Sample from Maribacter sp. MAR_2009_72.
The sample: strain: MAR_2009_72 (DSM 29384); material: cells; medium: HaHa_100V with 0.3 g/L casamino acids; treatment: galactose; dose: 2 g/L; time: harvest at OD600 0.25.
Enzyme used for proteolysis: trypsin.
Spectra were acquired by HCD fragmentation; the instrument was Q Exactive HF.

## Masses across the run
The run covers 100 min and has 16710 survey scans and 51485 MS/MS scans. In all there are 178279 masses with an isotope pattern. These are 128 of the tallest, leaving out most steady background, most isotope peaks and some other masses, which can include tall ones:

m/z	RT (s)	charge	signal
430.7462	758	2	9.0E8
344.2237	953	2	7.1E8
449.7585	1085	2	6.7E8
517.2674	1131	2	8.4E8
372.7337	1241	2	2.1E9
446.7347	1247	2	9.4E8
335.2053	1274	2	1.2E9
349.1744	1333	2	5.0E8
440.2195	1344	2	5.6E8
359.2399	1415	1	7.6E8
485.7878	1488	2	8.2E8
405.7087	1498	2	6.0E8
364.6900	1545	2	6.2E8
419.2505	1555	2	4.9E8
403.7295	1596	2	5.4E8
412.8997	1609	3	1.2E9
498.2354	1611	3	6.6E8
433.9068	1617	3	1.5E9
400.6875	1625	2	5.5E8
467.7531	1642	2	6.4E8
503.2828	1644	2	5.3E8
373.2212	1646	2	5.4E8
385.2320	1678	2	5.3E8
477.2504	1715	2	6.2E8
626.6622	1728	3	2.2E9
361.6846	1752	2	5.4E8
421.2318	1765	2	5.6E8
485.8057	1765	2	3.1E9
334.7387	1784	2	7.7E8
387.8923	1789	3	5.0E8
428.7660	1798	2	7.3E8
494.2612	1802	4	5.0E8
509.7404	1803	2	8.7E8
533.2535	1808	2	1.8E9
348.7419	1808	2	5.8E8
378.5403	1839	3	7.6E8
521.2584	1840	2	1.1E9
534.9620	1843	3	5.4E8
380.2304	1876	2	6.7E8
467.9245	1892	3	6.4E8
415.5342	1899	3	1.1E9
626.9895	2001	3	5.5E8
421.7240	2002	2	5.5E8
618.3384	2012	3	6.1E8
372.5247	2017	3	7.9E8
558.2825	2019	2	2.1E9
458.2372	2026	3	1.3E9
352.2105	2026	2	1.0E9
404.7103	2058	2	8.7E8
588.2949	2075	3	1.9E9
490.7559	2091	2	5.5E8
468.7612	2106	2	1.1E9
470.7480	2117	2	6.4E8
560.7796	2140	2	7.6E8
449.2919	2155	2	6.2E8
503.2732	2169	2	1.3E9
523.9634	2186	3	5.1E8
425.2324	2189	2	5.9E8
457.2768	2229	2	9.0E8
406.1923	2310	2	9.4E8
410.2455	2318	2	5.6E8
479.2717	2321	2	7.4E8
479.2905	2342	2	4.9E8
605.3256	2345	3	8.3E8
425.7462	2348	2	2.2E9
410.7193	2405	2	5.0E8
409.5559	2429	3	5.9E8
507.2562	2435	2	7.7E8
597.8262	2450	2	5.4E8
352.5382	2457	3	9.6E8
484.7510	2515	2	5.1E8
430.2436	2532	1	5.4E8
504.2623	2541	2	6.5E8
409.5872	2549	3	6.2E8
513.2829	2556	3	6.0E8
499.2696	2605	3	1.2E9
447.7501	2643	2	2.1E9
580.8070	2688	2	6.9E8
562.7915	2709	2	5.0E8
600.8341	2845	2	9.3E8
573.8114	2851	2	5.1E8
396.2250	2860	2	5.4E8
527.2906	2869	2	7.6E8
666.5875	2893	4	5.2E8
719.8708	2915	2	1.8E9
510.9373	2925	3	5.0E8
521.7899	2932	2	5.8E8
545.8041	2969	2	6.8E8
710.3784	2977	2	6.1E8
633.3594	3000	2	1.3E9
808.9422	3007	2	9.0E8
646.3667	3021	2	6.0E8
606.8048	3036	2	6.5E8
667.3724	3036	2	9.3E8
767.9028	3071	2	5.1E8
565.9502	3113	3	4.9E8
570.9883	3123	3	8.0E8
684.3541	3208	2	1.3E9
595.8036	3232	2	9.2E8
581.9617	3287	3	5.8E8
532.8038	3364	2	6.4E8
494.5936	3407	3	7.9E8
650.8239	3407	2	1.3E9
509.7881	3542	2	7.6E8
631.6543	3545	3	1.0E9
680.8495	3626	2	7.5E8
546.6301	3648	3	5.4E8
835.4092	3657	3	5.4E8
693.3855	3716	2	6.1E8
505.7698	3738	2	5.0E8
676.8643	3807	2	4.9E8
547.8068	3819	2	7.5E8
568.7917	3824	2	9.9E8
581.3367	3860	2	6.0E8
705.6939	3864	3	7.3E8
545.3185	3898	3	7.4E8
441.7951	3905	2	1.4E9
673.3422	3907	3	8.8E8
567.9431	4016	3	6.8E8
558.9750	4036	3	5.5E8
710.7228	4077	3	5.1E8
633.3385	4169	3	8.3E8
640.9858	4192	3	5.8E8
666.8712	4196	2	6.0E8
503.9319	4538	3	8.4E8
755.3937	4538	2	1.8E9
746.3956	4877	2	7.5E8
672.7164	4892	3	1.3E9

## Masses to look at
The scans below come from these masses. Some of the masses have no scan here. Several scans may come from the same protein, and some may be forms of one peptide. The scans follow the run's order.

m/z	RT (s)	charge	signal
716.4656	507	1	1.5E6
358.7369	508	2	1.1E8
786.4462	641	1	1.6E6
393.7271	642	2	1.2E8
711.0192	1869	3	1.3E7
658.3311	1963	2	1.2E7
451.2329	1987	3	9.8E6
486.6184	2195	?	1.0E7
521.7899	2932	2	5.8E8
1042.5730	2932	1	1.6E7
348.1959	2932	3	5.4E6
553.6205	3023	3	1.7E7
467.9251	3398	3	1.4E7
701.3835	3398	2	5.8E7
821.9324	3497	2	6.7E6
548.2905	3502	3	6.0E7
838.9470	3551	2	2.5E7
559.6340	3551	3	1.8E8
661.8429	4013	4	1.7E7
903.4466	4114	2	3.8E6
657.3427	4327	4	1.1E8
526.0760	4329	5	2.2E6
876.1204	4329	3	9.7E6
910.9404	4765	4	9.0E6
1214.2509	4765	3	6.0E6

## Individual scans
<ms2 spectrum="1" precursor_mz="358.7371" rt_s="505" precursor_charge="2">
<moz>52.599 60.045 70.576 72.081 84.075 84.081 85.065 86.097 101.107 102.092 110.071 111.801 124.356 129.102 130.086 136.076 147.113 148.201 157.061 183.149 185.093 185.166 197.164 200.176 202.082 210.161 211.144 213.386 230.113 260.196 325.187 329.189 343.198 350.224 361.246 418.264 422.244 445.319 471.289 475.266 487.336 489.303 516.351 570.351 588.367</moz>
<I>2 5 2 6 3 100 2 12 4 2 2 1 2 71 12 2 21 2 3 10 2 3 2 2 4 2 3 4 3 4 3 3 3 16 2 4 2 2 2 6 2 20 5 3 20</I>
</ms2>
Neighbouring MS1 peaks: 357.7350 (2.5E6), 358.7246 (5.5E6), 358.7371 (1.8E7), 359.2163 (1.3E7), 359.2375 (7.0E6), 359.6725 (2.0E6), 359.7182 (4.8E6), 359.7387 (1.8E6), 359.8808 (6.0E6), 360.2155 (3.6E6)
Ranked matches:
  KVAGTLK | 0.99
From: ATP synthase subunit alpha (atpA, A0A1H4L8D9, Maribacter dokdonensis)
Assignments: 72.081 V immonium; 84.081 K-NH3 immonium; 86.097 L/I immonium; 101.107 a1; 129.102 y1-H2O; 130.086 y1-NH3; 147.113 y1; 200.176 a2; 210.161 b2-H2O; 211.144 b2-NH3; 230.113 internal-AGT; 260.196 y2; 343.198 internal-AGTL; 350.224 prec-NH3²⁺; 361.246 y3; 418.264 y4; 471.289 y5-H2O; 489.303 y5; 570.351 b6; 588.367 y6

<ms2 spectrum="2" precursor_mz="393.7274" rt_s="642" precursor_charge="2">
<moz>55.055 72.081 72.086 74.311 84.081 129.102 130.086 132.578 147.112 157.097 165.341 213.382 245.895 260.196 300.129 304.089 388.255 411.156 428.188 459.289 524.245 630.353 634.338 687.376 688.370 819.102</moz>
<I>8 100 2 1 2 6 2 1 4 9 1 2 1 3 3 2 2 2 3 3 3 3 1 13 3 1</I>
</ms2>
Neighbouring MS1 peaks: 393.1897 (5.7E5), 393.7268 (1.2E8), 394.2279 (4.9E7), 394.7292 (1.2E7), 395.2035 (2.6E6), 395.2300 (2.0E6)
Ranked matches:
  VGGNAQIK | 0.99
From: ATP synthase subunit alpha (atpA, A0A1H4L8D9, Maribacter dokdonensis)
Assignments: 72.081 V immonium; 84.081 K-NH3 immonium; 129.102 a2; 130.086 y1-NH3; 147.112 y1; 157.097 b2; 260.196 y2; 300.129 internal-GGNA; 388.255 y3; 459.289 y4; 630.353 y6; 687.376 y7

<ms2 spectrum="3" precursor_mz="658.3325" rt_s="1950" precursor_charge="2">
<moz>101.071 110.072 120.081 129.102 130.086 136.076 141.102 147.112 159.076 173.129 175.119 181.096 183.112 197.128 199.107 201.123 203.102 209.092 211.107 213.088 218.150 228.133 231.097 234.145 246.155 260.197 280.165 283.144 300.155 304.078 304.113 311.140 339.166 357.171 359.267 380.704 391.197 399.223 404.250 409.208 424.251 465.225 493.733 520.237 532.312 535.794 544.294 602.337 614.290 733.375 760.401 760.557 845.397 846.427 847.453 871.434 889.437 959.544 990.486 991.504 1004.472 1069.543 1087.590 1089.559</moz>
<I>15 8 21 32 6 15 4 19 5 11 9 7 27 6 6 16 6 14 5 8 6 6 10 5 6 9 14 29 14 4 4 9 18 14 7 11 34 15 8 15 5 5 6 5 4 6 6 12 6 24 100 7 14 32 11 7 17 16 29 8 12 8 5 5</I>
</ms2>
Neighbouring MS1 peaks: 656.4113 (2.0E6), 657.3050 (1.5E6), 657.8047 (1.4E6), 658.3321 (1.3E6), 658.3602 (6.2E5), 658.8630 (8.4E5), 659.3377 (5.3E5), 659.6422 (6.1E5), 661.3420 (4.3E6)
Ranked matches:
  EPVTEPMQSGIK | 0.99
From: ATP synthase subunit alpha (atpA, A0A1H4L8D9, Maribacter dokdonensis)
Assignments: 101.071 Q immonium; 129.102 y1-H2O; 130.086 y1-NH3; 147.112 y1; 199.107 a2; 209.092 b2-H2O; 260.197 y2; 380.704 y7²⁺; 404.250 y4; 409.208 b4-H2O; 532.312 y5; 760.401 y7; 871.434 y8-H2O; 889.437 y8; 990.486 y9; 1089.559 y10

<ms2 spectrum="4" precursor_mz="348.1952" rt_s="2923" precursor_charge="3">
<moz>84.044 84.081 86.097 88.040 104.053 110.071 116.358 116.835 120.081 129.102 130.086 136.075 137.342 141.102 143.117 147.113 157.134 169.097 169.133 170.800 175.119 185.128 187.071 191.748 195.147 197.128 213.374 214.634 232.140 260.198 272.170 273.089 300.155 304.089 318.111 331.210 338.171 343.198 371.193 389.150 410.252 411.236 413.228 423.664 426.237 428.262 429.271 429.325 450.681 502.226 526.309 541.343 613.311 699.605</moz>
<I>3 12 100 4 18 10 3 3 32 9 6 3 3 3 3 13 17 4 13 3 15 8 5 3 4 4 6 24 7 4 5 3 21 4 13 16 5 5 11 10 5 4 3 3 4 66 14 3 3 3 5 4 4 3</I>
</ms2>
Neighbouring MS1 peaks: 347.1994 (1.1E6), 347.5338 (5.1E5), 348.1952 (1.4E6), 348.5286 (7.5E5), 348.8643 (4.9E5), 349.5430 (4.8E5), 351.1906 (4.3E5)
Ranked matches:
  AIDAMIPVGR | 0.99
From: ATP synthase subunit alpha (atpA, A0A1H4L8D9, Maribacter dokdonensis)
Assignments: 86.097 L/I immonium; 88.040 D immonium; 104.053 M immonium; 157.134 a2; 169.133 internal-PV-CO; 175.119 y1; 185.128 b2; 187.071 internal-DA; 197.128 internal-PV; 214.634 y4²⁺; 232.140 y2; 300.155 b3; 318.111 internal-DAM; 331.210 y3; 343.198 a4; 371.193 b4; 410.252 y4-H2O; 411.236 y4-NH3; 428.262 y4; 502.226 b5; 541.343 y5

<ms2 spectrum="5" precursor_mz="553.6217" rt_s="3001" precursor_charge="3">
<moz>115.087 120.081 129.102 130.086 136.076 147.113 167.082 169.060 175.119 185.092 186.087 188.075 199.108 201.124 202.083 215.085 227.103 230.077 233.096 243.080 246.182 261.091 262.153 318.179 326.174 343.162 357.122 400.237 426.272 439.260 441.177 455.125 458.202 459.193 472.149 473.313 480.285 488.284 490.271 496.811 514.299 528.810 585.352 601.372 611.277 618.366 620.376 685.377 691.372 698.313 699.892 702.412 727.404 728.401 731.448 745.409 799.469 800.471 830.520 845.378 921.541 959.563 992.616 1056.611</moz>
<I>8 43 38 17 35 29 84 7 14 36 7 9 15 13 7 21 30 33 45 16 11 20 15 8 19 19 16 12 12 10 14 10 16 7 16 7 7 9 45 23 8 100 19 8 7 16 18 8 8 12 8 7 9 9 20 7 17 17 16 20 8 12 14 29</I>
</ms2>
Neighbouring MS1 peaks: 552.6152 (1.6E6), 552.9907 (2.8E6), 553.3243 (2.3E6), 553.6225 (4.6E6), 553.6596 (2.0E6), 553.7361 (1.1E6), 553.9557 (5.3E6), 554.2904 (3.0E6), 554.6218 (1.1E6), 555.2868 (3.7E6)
Ranked matches:
  EMNDLPEVLKPM(ox)VK | 0.99
From: ATP synthase subunit alpha (atpA, A0A1H4L8D9, Maribacter dokdonensis)
Assignments: 129.102 y1-H2O; 130.086 y1-NH3; 147.113 y1; 233.096 a2; 243.080 b2-H2O; 246.182 y2; 261.091 b2; 326.174 internal-DLP; 343.162 internal-NDL; 357.122 b3-H2O; 426.272 y4-CH4SO; 439.260 internal-LPEV; 472.149 b4-H2O; 480.285 y8²⁺; 490.271 y4; 496.811 y9-CH4SO²⁺; 528.810 y9²⁺; 585.352 y10²⁺; 618.366 y5; 691.372 y12-NH3²⁺; 699.892 y12²⁺; 731.448 y6; 830.520 y7; 959.563 y8; 992.616 y9-CH4SO; 1056.611 y9
Likely co-fragmented peptide: KVSESLTIPTIGIGGGK (3+, m/z 552.99): 318.179 y4; 488.284 y6; 601.372 y7; 702.412 y8; 745.409 b7; 799.469 y9

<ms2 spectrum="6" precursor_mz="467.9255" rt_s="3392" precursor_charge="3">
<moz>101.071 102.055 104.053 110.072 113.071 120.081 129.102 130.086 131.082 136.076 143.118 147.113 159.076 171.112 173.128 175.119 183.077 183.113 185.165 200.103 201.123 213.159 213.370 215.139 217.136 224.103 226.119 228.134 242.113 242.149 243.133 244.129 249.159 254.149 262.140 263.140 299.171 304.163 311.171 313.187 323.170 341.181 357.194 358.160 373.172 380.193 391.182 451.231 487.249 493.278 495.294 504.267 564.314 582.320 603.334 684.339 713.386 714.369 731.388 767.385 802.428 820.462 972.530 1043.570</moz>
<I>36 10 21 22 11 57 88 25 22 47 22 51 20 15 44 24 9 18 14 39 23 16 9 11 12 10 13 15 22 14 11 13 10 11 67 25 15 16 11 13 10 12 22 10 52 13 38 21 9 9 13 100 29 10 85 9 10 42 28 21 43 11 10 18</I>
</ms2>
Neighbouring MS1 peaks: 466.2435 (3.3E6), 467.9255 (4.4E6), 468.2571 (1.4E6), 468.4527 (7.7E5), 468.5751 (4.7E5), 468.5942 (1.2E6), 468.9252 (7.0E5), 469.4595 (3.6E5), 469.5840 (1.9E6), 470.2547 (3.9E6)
Ranked matches:
  ASTVAGIAQVLEDK | 0.99
From: ATP synthase subunit alpha (atpA, A0A1H4L8D9, Maribacter dokdonensis)
Assignments: 101.071 Q immonium; 102.055 E immonium; 129.102 y1-H2O; 130.086 y1-NH3; 131.082 a2; 143.118 internal-VA-CO; 147.113 y1; 159.076 b2; 171.112 internal-VA; 173.128 internal-TV-CO; 183.113 internal-TV-H2O; 185.165 internal-VL-CO; 200.103 internal-AQ; 201.123 internal-TV; 213.159 internal-VL; 215.139 internal-LE-CO; 228.134 internal-QV; 242.113 b3-H2O; 242.149 internal-AGI; 243.133 internal-LE; 244.129 y2-H2O; 262.140 y2; 299.171 internal-AQV; 313.187 internal-IAQ; 341.181 b4-H2O; 357.194 y6-H2O²⁺; 358.160 internal-LED; 373.172 y3-H2O; 391.182 y3; 487.249 b6; 504.267 y4; 582.320 b7-H2O; 603.334 y5; 713.386 y6-H2O; 714.369 y6-NH3; 731.388 y6; 802.428 y7; 972.530 y9; 1043.570 y10

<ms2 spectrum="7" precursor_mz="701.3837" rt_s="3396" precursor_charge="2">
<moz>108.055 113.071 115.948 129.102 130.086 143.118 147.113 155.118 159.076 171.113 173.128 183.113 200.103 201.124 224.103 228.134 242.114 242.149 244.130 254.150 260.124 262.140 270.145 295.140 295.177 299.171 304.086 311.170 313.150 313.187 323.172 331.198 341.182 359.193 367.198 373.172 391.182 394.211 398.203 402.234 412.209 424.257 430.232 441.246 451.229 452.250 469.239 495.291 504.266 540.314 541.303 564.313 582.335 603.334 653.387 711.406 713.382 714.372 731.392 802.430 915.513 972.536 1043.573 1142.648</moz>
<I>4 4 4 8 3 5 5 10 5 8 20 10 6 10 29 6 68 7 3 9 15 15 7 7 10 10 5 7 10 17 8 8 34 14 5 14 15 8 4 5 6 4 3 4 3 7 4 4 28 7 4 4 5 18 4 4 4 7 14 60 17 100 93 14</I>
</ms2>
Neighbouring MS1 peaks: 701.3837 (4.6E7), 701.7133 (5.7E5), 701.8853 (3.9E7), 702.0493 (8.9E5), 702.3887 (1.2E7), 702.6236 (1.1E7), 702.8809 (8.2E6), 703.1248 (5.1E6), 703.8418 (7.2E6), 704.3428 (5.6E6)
Same neutral mass as scan 6, in a different charge state and at about the same time. Shared peaks include that scan's y2, y3, y4, y5, y6, y7, y9 and y10.
Ranked matches:
  ASTVAGIAQVLEDK | 0.99
From: ATP synthase subunit alpha (atpA, A0A1H4L8D9, Maribacter dokdonensis)
Assignments: 129.102 y1-H2O; 130.086 y1-NH3; 143.118 internal-VA-CO; 147.113 y1; 159.076 b2; 171.113 internal-VA; 173.128 internal-TV-CO; 183.113 internal-TV-H2O; 200.103 internal-AQ; 201.124 internal-TV; 228.134 internal-QV; 242.114 b3-H2O; 242.149 internal-AGI; 244.130 y2-H2O; 260.124 b3; 262.140 y2; 299.171 internal-AQV; 313.187 internal-IAQ; 331.198 a4; 341.182 b4-H2O; 359.193 b4; 373.172 y3-H2O; 391.182 y3; 402.234 a5; 430.232 b5; 469.239 b6-H2O; 504.266 y4; 603.334 y5; 713.382 y6-H2O; 714.372 y6-NH3; 731.392 y6; 802.430 y7; 915.513 y8; 972.536 y9; 1043.573 y10; 1142.648 y11

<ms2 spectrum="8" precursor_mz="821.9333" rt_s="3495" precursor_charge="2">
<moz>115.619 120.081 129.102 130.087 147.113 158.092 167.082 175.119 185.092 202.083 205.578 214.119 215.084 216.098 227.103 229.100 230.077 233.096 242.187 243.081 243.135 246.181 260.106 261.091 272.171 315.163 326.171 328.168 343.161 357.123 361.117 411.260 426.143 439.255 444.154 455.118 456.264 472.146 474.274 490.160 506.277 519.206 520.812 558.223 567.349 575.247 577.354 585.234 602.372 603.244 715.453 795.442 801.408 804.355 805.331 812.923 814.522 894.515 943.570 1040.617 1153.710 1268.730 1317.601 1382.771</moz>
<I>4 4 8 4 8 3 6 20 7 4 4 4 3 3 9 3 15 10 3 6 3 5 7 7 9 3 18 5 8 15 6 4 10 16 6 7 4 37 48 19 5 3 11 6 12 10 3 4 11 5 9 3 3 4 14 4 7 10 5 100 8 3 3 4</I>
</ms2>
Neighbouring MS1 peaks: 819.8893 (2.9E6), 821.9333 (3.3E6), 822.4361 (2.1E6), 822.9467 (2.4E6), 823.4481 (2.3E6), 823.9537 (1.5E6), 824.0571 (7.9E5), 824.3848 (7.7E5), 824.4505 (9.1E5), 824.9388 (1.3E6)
Against scan 5, the neutral mass is about 15.99 Da lighter. The peaks in common include scan 5's b2, y1 and y2. Moved by the same mass: that scan's y4 to 474.274, y5 to 602.372, y6 to 715.453, y7 to 814.522, y8 to 943.570.
Ranked matches:
  EMNDLPEVLKPMVK | 0.99
From: ATP synthase subunit alpha (atpA, A0A1H4L8D9, Maribacter dokdonensis)
Assignments: 129.102 y1-H2O; 130.087 y1-NH3; 147.113 y1; 202.083 internal-ND-CO; 227.103 internal-PE; 229.100 internal-PM; 230.077 internal-ND; 233.096 a2; 242.187 internal-LK; 243.081 b2-H2O; 246.181 y2; 261.091 b2; 326.171 internal-DLP; 328.168 internal-PMV; 343.161 internal-NDL; 357.123 b3-H2O; 361.117 internal-MND; 439.255 internal-LPEV; 456.264 y4-H2O; 472.146 b4-H2O; 474.274 y4; 490.160 b4; 520.812 y9²⁺; 567.349 internal-PEVLK; 575.247 a5; 577.354 y10²⁺; 585.234 b5-H2O; 602.372 y5; 603.244 b5; 715.453 y6; 812.923 prec-H2O²⁺; 814.522 y7; 943.570 y8; 1040.617 y9; 1153.710 y10; 1268.730 y11; 1382.771 y12

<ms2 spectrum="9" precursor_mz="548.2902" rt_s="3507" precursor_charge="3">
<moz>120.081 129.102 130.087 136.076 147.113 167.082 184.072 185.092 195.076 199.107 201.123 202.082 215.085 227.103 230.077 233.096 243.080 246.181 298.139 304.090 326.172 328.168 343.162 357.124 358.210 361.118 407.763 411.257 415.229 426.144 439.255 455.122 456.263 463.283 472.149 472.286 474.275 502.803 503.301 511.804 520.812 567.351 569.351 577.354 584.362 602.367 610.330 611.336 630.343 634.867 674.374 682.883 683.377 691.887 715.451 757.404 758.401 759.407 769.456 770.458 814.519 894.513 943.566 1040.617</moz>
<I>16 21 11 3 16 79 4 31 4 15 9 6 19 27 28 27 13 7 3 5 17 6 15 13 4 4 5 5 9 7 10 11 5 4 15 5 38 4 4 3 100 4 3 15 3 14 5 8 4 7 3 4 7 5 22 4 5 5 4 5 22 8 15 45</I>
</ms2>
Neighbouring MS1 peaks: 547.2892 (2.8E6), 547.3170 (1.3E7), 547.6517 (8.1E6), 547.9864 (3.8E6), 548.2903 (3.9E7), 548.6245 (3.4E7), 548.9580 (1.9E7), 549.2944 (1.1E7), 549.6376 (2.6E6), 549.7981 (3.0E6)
Same neutral mass as scan 8, in a different charge state and at about the same time. The peaks in common include that scan's y4, y5, y6, y7, y8, y9, y9²⁺ and y10²⁺.
Ranked matches:
  EMNDLPEVLKPMVK | 0.99
From: ATP synthase subunit alpha (atpA, A0A1H4L8D9, Maribacter dokdonensis)
Assignments: 129.102 y1-H2O; 130.087 y1-NH3; 147.113 y1; 199.107 internal-PE-CO; 202.082 internal-ND-CO; 227.103 internal-PE; 230.077 internal-ND; 233.096 a2; 243.080 b2-H2O; 246.181 y2; 326.172 internal-DLP; 328.168 internal-PMV; 343.162 internal-NDL; 357.124 b3-H2O; 361.118 internal-MND; 407.763 y7²⁺; 439.255 internal-LPEV; 456.263 y4-H2O; 463.283 y8-H2O²⁺; 472.149 b4-H2O; 472.286 y8²⁺; 474.275 y4; 511.804 y9-H2O²⁺; 520.812 y9²⁺; 567.351 internal-PEVLK; 577.354 y10²⁺; 602.367 y5; 634.867 y11²⁺; 682.883 y12-H2O²⁺; 683.377 y12-NH3²⁺; 691.887 y12²⁺; 715.451 y6; 757.404 y13²⁺; 814.519 y7; 943.566 y8; 1040.617 y9
Likely co-fragmented peptide: RIPNEFIGALIGPGGK (3+, m/z 546.98): 358.210 y4; 415.229 y5; 610.330 b5; 769.456 y9

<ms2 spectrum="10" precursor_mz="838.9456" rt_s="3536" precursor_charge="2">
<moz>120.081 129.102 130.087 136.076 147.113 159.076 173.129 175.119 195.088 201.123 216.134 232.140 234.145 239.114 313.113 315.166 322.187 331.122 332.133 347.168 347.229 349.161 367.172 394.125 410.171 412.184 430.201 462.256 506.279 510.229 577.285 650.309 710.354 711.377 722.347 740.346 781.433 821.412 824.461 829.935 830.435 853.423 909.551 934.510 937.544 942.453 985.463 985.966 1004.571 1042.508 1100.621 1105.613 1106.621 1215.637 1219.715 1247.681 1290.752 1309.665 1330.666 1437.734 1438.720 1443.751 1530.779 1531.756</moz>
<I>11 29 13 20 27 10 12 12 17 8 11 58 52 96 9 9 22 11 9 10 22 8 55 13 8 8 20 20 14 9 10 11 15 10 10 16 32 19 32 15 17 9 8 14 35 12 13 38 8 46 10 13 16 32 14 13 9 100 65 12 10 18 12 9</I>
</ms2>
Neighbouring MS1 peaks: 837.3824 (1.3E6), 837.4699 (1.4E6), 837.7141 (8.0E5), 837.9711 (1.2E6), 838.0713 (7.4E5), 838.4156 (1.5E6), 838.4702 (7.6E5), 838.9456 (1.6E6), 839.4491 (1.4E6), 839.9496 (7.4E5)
Ranked matches:
  DTGRPALIIYDDLSK | 0.99
From: ATP synthase subunit alpha (atpA, A0A1H4L8D9, Maribacter dokdonensis)
Assignments: 129.102 y1-H2O; 130.087 y1-NH3; 136.076 Y immonium; 147.113 y1; 159.076 internal-TG; 173.129 internal-LS-CO; 201.123 internal-LS; 216.134 y2-H2O; 234.145 y2; 347.229 y3; 394.125 internal-YDD; 430.201 b4; 462.256 y4; 510.229 b5-NH3; 577.285 y5; 711.377 b7; 740.346 y6; 781.433 y14²⁺; 824.461 b8; 829.935 prec-H2O²⁺; 830.435 prec-NH3²⁺; 853.423 y7; 909.551 a9; 937.544 b9; 1215.637 b11; 1247.681 y11; 1330.666 b12; 1443.751 b13; 1530.779 b14

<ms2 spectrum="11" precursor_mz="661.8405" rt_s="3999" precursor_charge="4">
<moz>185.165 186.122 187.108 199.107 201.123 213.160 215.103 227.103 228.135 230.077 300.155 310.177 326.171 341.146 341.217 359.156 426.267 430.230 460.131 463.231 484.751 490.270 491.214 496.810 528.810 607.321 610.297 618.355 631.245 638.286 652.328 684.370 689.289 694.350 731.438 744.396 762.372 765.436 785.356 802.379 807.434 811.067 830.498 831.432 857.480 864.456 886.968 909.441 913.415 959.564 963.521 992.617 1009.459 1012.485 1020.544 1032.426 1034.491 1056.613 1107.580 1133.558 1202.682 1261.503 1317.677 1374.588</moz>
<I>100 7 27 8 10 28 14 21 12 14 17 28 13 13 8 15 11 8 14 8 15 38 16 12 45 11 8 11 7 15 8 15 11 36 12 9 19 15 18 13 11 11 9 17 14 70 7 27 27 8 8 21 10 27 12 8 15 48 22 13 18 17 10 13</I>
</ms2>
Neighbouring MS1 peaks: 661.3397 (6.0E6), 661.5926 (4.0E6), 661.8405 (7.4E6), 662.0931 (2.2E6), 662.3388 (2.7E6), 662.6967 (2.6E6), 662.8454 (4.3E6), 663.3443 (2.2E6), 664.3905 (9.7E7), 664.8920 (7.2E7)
Ranked matches:
  VINDDDIAKEMNDLPEVLKPM(ox)VK selected as M+2 | 0.60
  VINDDDIAKEMN(deam)DLPEVLKPM(ox)VK selected as M+1 | 0.20
  VIN(deam)DDDIAKEMNDLPEVLKPM(ox)VK selected as M+1 | 0.05
Deamidation and a 13C precursor both add about 1 Da.
From: ATP synthase subunit alpha (atpA, A0A1H4L8D9, Maribacter dokdonensis)
Assignments, assuming the first: 185.165 a2; 213.160 b2; 300.155 internal-DIA; 310.177 b3-NH3; 326.171 internal-DLP; 460.131 internal-NDDD; 490.270 y4; 496.810 y9-CH4SO²⁺; 528.810 y9²⁺; 618.355 y5; 731.438 y6; 785.356 b7; 959.564 y8; 992.617 y9-CH4SO; 1056.613 y9

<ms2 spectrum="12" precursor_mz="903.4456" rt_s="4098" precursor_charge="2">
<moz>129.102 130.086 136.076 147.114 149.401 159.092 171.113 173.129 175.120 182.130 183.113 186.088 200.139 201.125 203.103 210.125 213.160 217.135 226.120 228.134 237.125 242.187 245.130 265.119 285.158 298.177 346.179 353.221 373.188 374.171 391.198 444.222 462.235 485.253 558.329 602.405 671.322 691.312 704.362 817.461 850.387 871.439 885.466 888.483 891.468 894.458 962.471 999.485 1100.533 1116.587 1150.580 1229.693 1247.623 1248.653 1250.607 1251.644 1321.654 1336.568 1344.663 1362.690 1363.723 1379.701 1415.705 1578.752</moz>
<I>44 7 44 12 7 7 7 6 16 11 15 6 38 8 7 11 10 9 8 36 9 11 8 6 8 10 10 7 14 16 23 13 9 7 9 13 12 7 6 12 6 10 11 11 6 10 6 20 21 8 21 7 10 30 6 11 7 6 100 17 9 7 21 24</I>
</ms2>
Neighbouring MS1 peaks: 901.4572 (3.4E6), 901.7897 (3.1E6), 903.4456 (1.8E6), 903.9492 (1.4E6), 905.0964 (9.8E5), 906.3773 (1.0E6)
Ranked matches:
  QVYAPFTGASIGEYFR | 0.99
From: ATP synthase subunit alpha (atpA, A0A1H4L8D9, Maribacter dokdonensis)
Assignments: 136.076 Y immonium; 171.113 internal-IG; 173.129 internal-SI-CO; 175.120 y1; 183.113 internal-SI-H2O; 200.139 a2; 201.125 internal-SI; 210.125 b2-H2O; 217.135 internal-PF-CO; 228.134 b2; 245.130 internal-PF; 346.179 internal-PFT; 373.188 b3-H2O; 374.171 b3-NH3; 391.198 b3; 444.222 b4-H2O; 462.235 b4; 485.253 y3; 671.322 y5; 871.439 y7; 894.458 prec-H2O²⁺; 999.485 y9; 1100.533 y10; 1247.623 y11; 1321.654 b13; 1344.663 y12; 1415.705 y13; 1578.752 y14

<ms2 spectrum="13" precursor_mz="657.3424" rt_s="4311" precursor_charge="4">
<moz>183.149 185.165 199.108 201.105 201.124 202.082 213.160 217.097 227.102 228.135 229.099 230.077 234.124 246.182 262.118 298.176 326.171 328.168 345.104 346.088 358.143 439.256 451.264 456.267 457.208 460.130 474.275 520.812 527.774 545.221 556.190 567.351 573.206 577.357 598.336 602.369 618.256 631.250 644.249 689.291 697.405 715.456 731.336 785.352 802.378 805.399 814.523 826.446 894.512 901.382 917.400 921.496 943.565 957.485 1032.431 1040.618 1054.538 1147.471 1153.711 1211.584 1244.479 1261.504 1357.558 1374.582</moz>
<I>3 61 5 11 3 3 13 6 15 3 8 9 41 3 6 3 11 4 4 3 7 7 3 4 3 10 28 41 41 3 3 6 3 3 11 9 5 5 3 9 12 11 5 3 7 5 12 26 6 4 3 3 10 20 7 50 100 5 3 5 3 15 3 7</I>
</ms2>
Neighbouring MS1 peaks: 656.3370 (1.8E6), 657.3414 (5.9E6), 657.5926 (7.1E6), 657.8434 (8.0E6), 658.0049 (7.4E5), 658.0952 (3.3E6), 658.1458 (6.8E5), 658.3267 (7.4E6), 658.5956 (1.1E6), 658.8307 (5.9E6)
Relative to scan 8, this peptide measures about 983.49 Da heavier. Shared peaks include scan 8's y5, y6, y7, y8, y9, y9²⁺, y10 and y10²⁺.
Ranked matches:
  VINDDDIAKEMNDLPEVLKPMVK | 0.90
From: ATP synthase subunit alpha (atpA, A0A1H4L8D9, Maribacter dokdonensis)
Assignments: 185.165 a2; 213.160 b2; 246.182 y2; 326.171 internal-DLP; 328.168 internal-PMV; 345.104 internal-NDD; 346.088 internal-DDD; 439.256 internal-LPEV; 456.267 y4-H2O; 460.130 internal-NDDD; 474.275 y4; 520.812 y9²⁺; 567.351 internal-PEVLK; 577.357 y10²⁺; 602.369 y5; 715.456 y6; 805.399 y21³⁺; 814.523 y7; 921.496 y16²⁺; 943.565 y8; 1040.618 y9; 1153.711 y10
Likely co-fragmented peptide: NFPMEVFYLR (2+, m/z 658.33): 262.118 b2; 451.264 y3; 598.336 y4; 697.405 y5; 826.446 y6; 957.485 y7; 1054.538 y8

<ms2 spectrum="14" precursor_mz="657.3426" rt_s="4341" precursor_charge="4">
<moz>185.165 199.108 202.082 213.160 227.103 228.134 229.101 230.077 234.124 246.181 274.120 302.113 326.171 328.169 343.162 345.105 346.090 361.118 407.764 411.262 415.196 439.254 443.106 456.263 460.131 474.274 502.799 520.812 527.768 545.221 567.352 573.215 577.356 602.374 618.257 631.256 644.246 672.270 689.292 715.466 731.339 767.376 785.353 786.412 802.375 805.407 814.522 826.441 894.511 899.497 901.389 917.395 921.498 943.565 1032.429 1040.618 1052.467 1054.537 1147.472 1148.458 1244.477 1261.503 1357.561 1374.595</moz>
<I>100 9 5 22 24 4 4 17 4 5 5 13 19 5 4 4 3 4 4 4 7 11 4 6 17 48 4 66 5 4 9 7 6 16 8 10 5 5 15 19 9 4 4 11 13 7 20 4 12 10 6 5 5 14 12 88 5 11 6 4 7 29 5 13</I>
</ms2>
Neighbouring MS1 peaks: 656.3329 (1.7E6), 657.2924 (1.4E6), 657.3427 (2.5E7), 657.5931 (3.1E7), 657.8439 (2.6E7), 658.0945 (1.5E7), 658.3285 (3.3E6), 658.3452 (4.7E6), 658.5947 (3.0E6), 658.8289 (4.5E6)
The same precursor as scan 13. The peaks in common include scan 13's y5, y7, y8, y9, y9²⁺, y10²⁺, y16²⁺ and y21³⁺.
Ranked matches:
  VINDDDIAKEMNDLPEVLKPMVK | 0.99
From: ATP synthase subunit alpha (atpA, A0A1H4L8D9, Maribacter dokdonensis)
Assignments: 185.165 a2; 199.108 internal-PE-CO; 202.082 internal-ND-CO; 213.160 b2; 227.103 internal-PE; 228.134 internal-IN; 229.101 internal-PM; 230.077 internal-ND; 246.181 y2; 326.171 internal-DLP; 328.169 internal-PMV; 343.162 internal-IND; 345.105 internal-NDD; 346.090 internal-DDD; 361.118 internal-MND; 407.764 y7²⁺; 439.254 internal-LPEV; 456.263 y4-H2O; 460.131 internal-NDDD; 474.274 y4; 520.812 y9²⁺; 567.352 internal-PEVLK; 577.356 y10²⁺; 602.374 y5; 805.407 y21³⁺; 814.522 y7; 921.498 y16²⁺; 943.565 y8; 1040.618 y9

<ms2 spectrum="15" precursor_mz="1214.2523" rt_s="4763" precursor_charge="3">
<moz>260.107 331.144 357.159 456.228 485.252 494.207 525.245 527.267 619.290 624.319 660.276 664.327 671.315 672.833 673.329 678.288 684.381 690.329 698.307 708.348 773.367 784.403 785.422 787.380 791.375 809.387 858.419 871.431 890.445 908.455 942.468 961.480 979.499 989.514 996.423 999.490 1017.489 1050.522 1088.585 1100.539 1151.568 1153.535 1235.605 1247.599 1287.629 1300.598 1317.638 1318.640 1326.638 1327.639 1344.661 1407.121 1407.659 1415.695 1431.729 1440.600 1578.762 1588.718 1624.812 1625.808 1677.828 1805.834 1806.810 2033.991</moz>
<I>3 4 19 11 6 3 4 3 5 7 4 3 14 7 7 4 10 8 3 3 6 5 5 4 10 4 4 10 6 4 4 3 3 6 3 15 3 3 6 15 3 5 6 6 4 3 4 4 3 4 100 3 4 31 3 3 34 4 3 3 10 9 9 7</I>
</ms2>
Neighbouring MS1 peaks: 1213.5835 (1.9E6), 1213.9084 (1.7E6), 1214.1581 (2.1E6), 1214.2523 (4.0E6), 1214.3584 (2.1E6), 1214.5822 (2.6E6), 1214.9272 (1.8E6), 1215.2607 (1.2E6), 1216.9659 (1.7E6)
Ranked matches:
  GAMAYTTIVAANASDPAPMQVYAPFTGASIGEYFR selected as M+2 | 0.98
From: ATP synthase subunit alpha (atpA, A0A1H4L8D9, Maribacter dokdonensis)
Assignments: 260.107 b3; 331.144 b4; 357.159 internal-PMQ; 456.228 internal-PMQV; 485.252 y3; 494.207 b5; 525.245 internal-PAPMQ; 619.290 internal-PMQVY; 624.319 internal-PAPMQV; 664.327 y12-NH3²⁺; 671.315 y5; 672.833 y12²⁺; 673.329 y12²⁺ isotope; 678.288 b7-H2O; 690.329 internal-PMQVYA; 708.348 y13²⁺; 784.403 y6; 791.375 b8-H2O; 809.387 b8; 871.431 y7; 890.445 b9-H2O; 908.455 b9; 942.468 y8; 961.480 b10-H2O; 979.499 b10; 999.490 y9; 1017.489 y18²⁺; 1050.522 b11; 1100.539 y10; 1235.605 b13; 1247.599 y11; 1326.638 y12-H2O; 1327.639 y12-NH3; 1344.661 y12; 1415.695 y13; 1578.762 y14; 1588.718 b17-NH3; 1677.828 y15; 2033.991 y18

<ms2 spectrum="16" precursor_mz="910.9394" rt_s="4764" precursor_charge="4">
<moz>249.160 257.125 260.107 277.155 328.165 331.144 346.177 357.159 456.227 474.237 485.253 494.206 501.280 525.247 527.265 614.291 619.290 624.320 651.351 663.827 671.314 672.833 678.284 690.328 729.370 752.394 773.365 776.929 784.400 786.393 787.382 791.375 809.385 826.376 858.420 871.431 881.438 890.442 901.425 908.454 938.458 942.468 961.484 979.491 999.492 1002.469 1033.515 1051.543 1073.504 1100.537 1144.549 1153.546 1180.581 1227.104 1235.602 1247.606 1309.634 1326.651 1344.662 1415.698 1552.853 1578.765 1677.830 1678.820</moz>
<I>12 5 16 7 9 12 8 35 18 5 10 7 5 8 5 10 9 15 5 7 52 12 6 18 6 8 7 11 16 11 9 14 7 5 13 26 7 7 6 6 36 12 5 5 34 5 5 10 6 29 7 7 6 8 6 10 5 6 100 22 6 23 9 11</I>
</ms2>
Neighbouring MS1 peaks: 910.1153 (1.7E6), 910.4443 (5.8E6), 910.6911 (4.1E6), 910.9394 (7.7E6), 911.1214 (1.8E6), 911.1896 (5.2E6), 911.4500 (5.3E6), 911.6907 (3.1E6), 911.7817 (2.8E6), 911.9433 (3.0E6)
Ranked matches:
  GAMAYTTIVAANASDPAPMQVYAPFTGASIGEYFR selected as M+2 | 0.95
From: ATP synthase subunit alpha (atpA, A0A1H4L8D9, Maribacter dokdonensis)
Assignments: 257.125 internal-AAN; 260.107 b3; 328.165 internal-PFT-H2O; 331.144 b4; 346.177 internal-PFT; 357.159 internal-PMQ; 456.227 internal-PMQV; 474.237 internal-PFTGA; 485.253 y3; 494.206 b5; 525.247 internal-PAPMQ; 614.291 y4; 619.290 internal-PMQVY; 624.320 internal-PAPMQV; 663.827 y12-H2O²⁺; 671.314 y5; 672.833 y12²⁺; 690.328 internal-PMQVYA; 784.400 y6; 791.375 b8-H2O; 809.385 b8; 871.431 y7; 890.442 b9-H2O; 908.454 b9; 942.468 y8; 961.484 b10-H2O; 979.491 b10; 999.492 y9; 1100.537 y10; 1235.602 b13; 1247.606 y11; 1326.651 y12-H2O; 1344.662 y12; 1415.698 y13; 1578.765 y14; 1677.830 y15; 1678.820 y15 isotope

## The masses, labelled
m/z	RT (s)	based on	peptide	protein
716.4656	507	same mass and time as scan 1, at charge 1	KVAGTLK	atpA
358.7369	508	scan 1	KVAGTLK	atpA
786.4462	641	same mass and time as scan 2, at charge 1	VGGNAQIK	atpA
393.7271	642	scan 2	VGGNAQIK	atpA
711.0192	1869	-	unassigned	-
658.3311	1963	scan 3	EPVTEPMQSGIK	atpA
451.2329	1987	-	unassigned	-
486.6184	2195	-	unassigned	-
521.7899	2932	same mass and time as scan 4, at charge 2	AIDAMIPVGR	atpA
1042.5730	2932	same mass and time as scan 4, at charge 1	AIDAMIPVGR	atpA
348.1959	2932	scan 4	AIDAMIPVGR	atpA
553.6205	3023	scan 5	EMNDLPEVLKPM(ox)VK	atpA
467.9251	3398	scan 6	ASTVAGIAQVLEDK	atpA
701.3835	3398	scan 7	ASTVAGIAQVLEDK	atpA
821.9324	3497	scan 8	EMNDLPEVLKPMVK	atpA
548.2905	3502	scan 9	EMNDLPEVLKPMVK	atpA
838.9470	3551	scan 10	DTGRPALIIYDDLSK	atpA
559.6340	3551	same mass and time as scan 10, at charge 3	DTGRPALIIYDDLSK	atpA
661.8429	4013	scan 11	VINDDDIAKEMNDLPEVLKPM(ox)VK selected as M+2 (uncertain)	atpA
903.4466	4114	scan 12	QVYAPFTGASIGEYFR	atpA
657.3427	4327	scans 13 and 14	VINDDDIAKEMNDLPEVLKPMVK	atpA
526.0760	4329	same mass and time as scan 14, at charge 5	VINDDDIAKEMNDLPEVLKPMVK	atpA
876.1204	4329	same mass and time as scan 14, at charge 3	VINDDDIAKEMNDLPEVLKPMVK	atpA
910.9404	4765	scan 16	GAMAYTTIVAANASDPAPMQVYAPFTGASIGEYFR selected as M+2	atpA
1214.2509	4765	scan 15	GAMAYTTIVAANASDPAPMQVYAPFTGASIGEYFR selected as M+2	atpA

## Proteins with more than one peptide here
- Scans 1, 2, 3, 4, 5, 6, 7, 8, 9, 10, 11, 12, 13, 14, 15 and 16: 10 peptides of ATP synthase subunit alpha (atpA, A0A1H4L8D9, Maribacter dokdonensis). These scans cover residues 142-163, 209-272, 311-333, 391-398 and 402-408 of its 526 residues.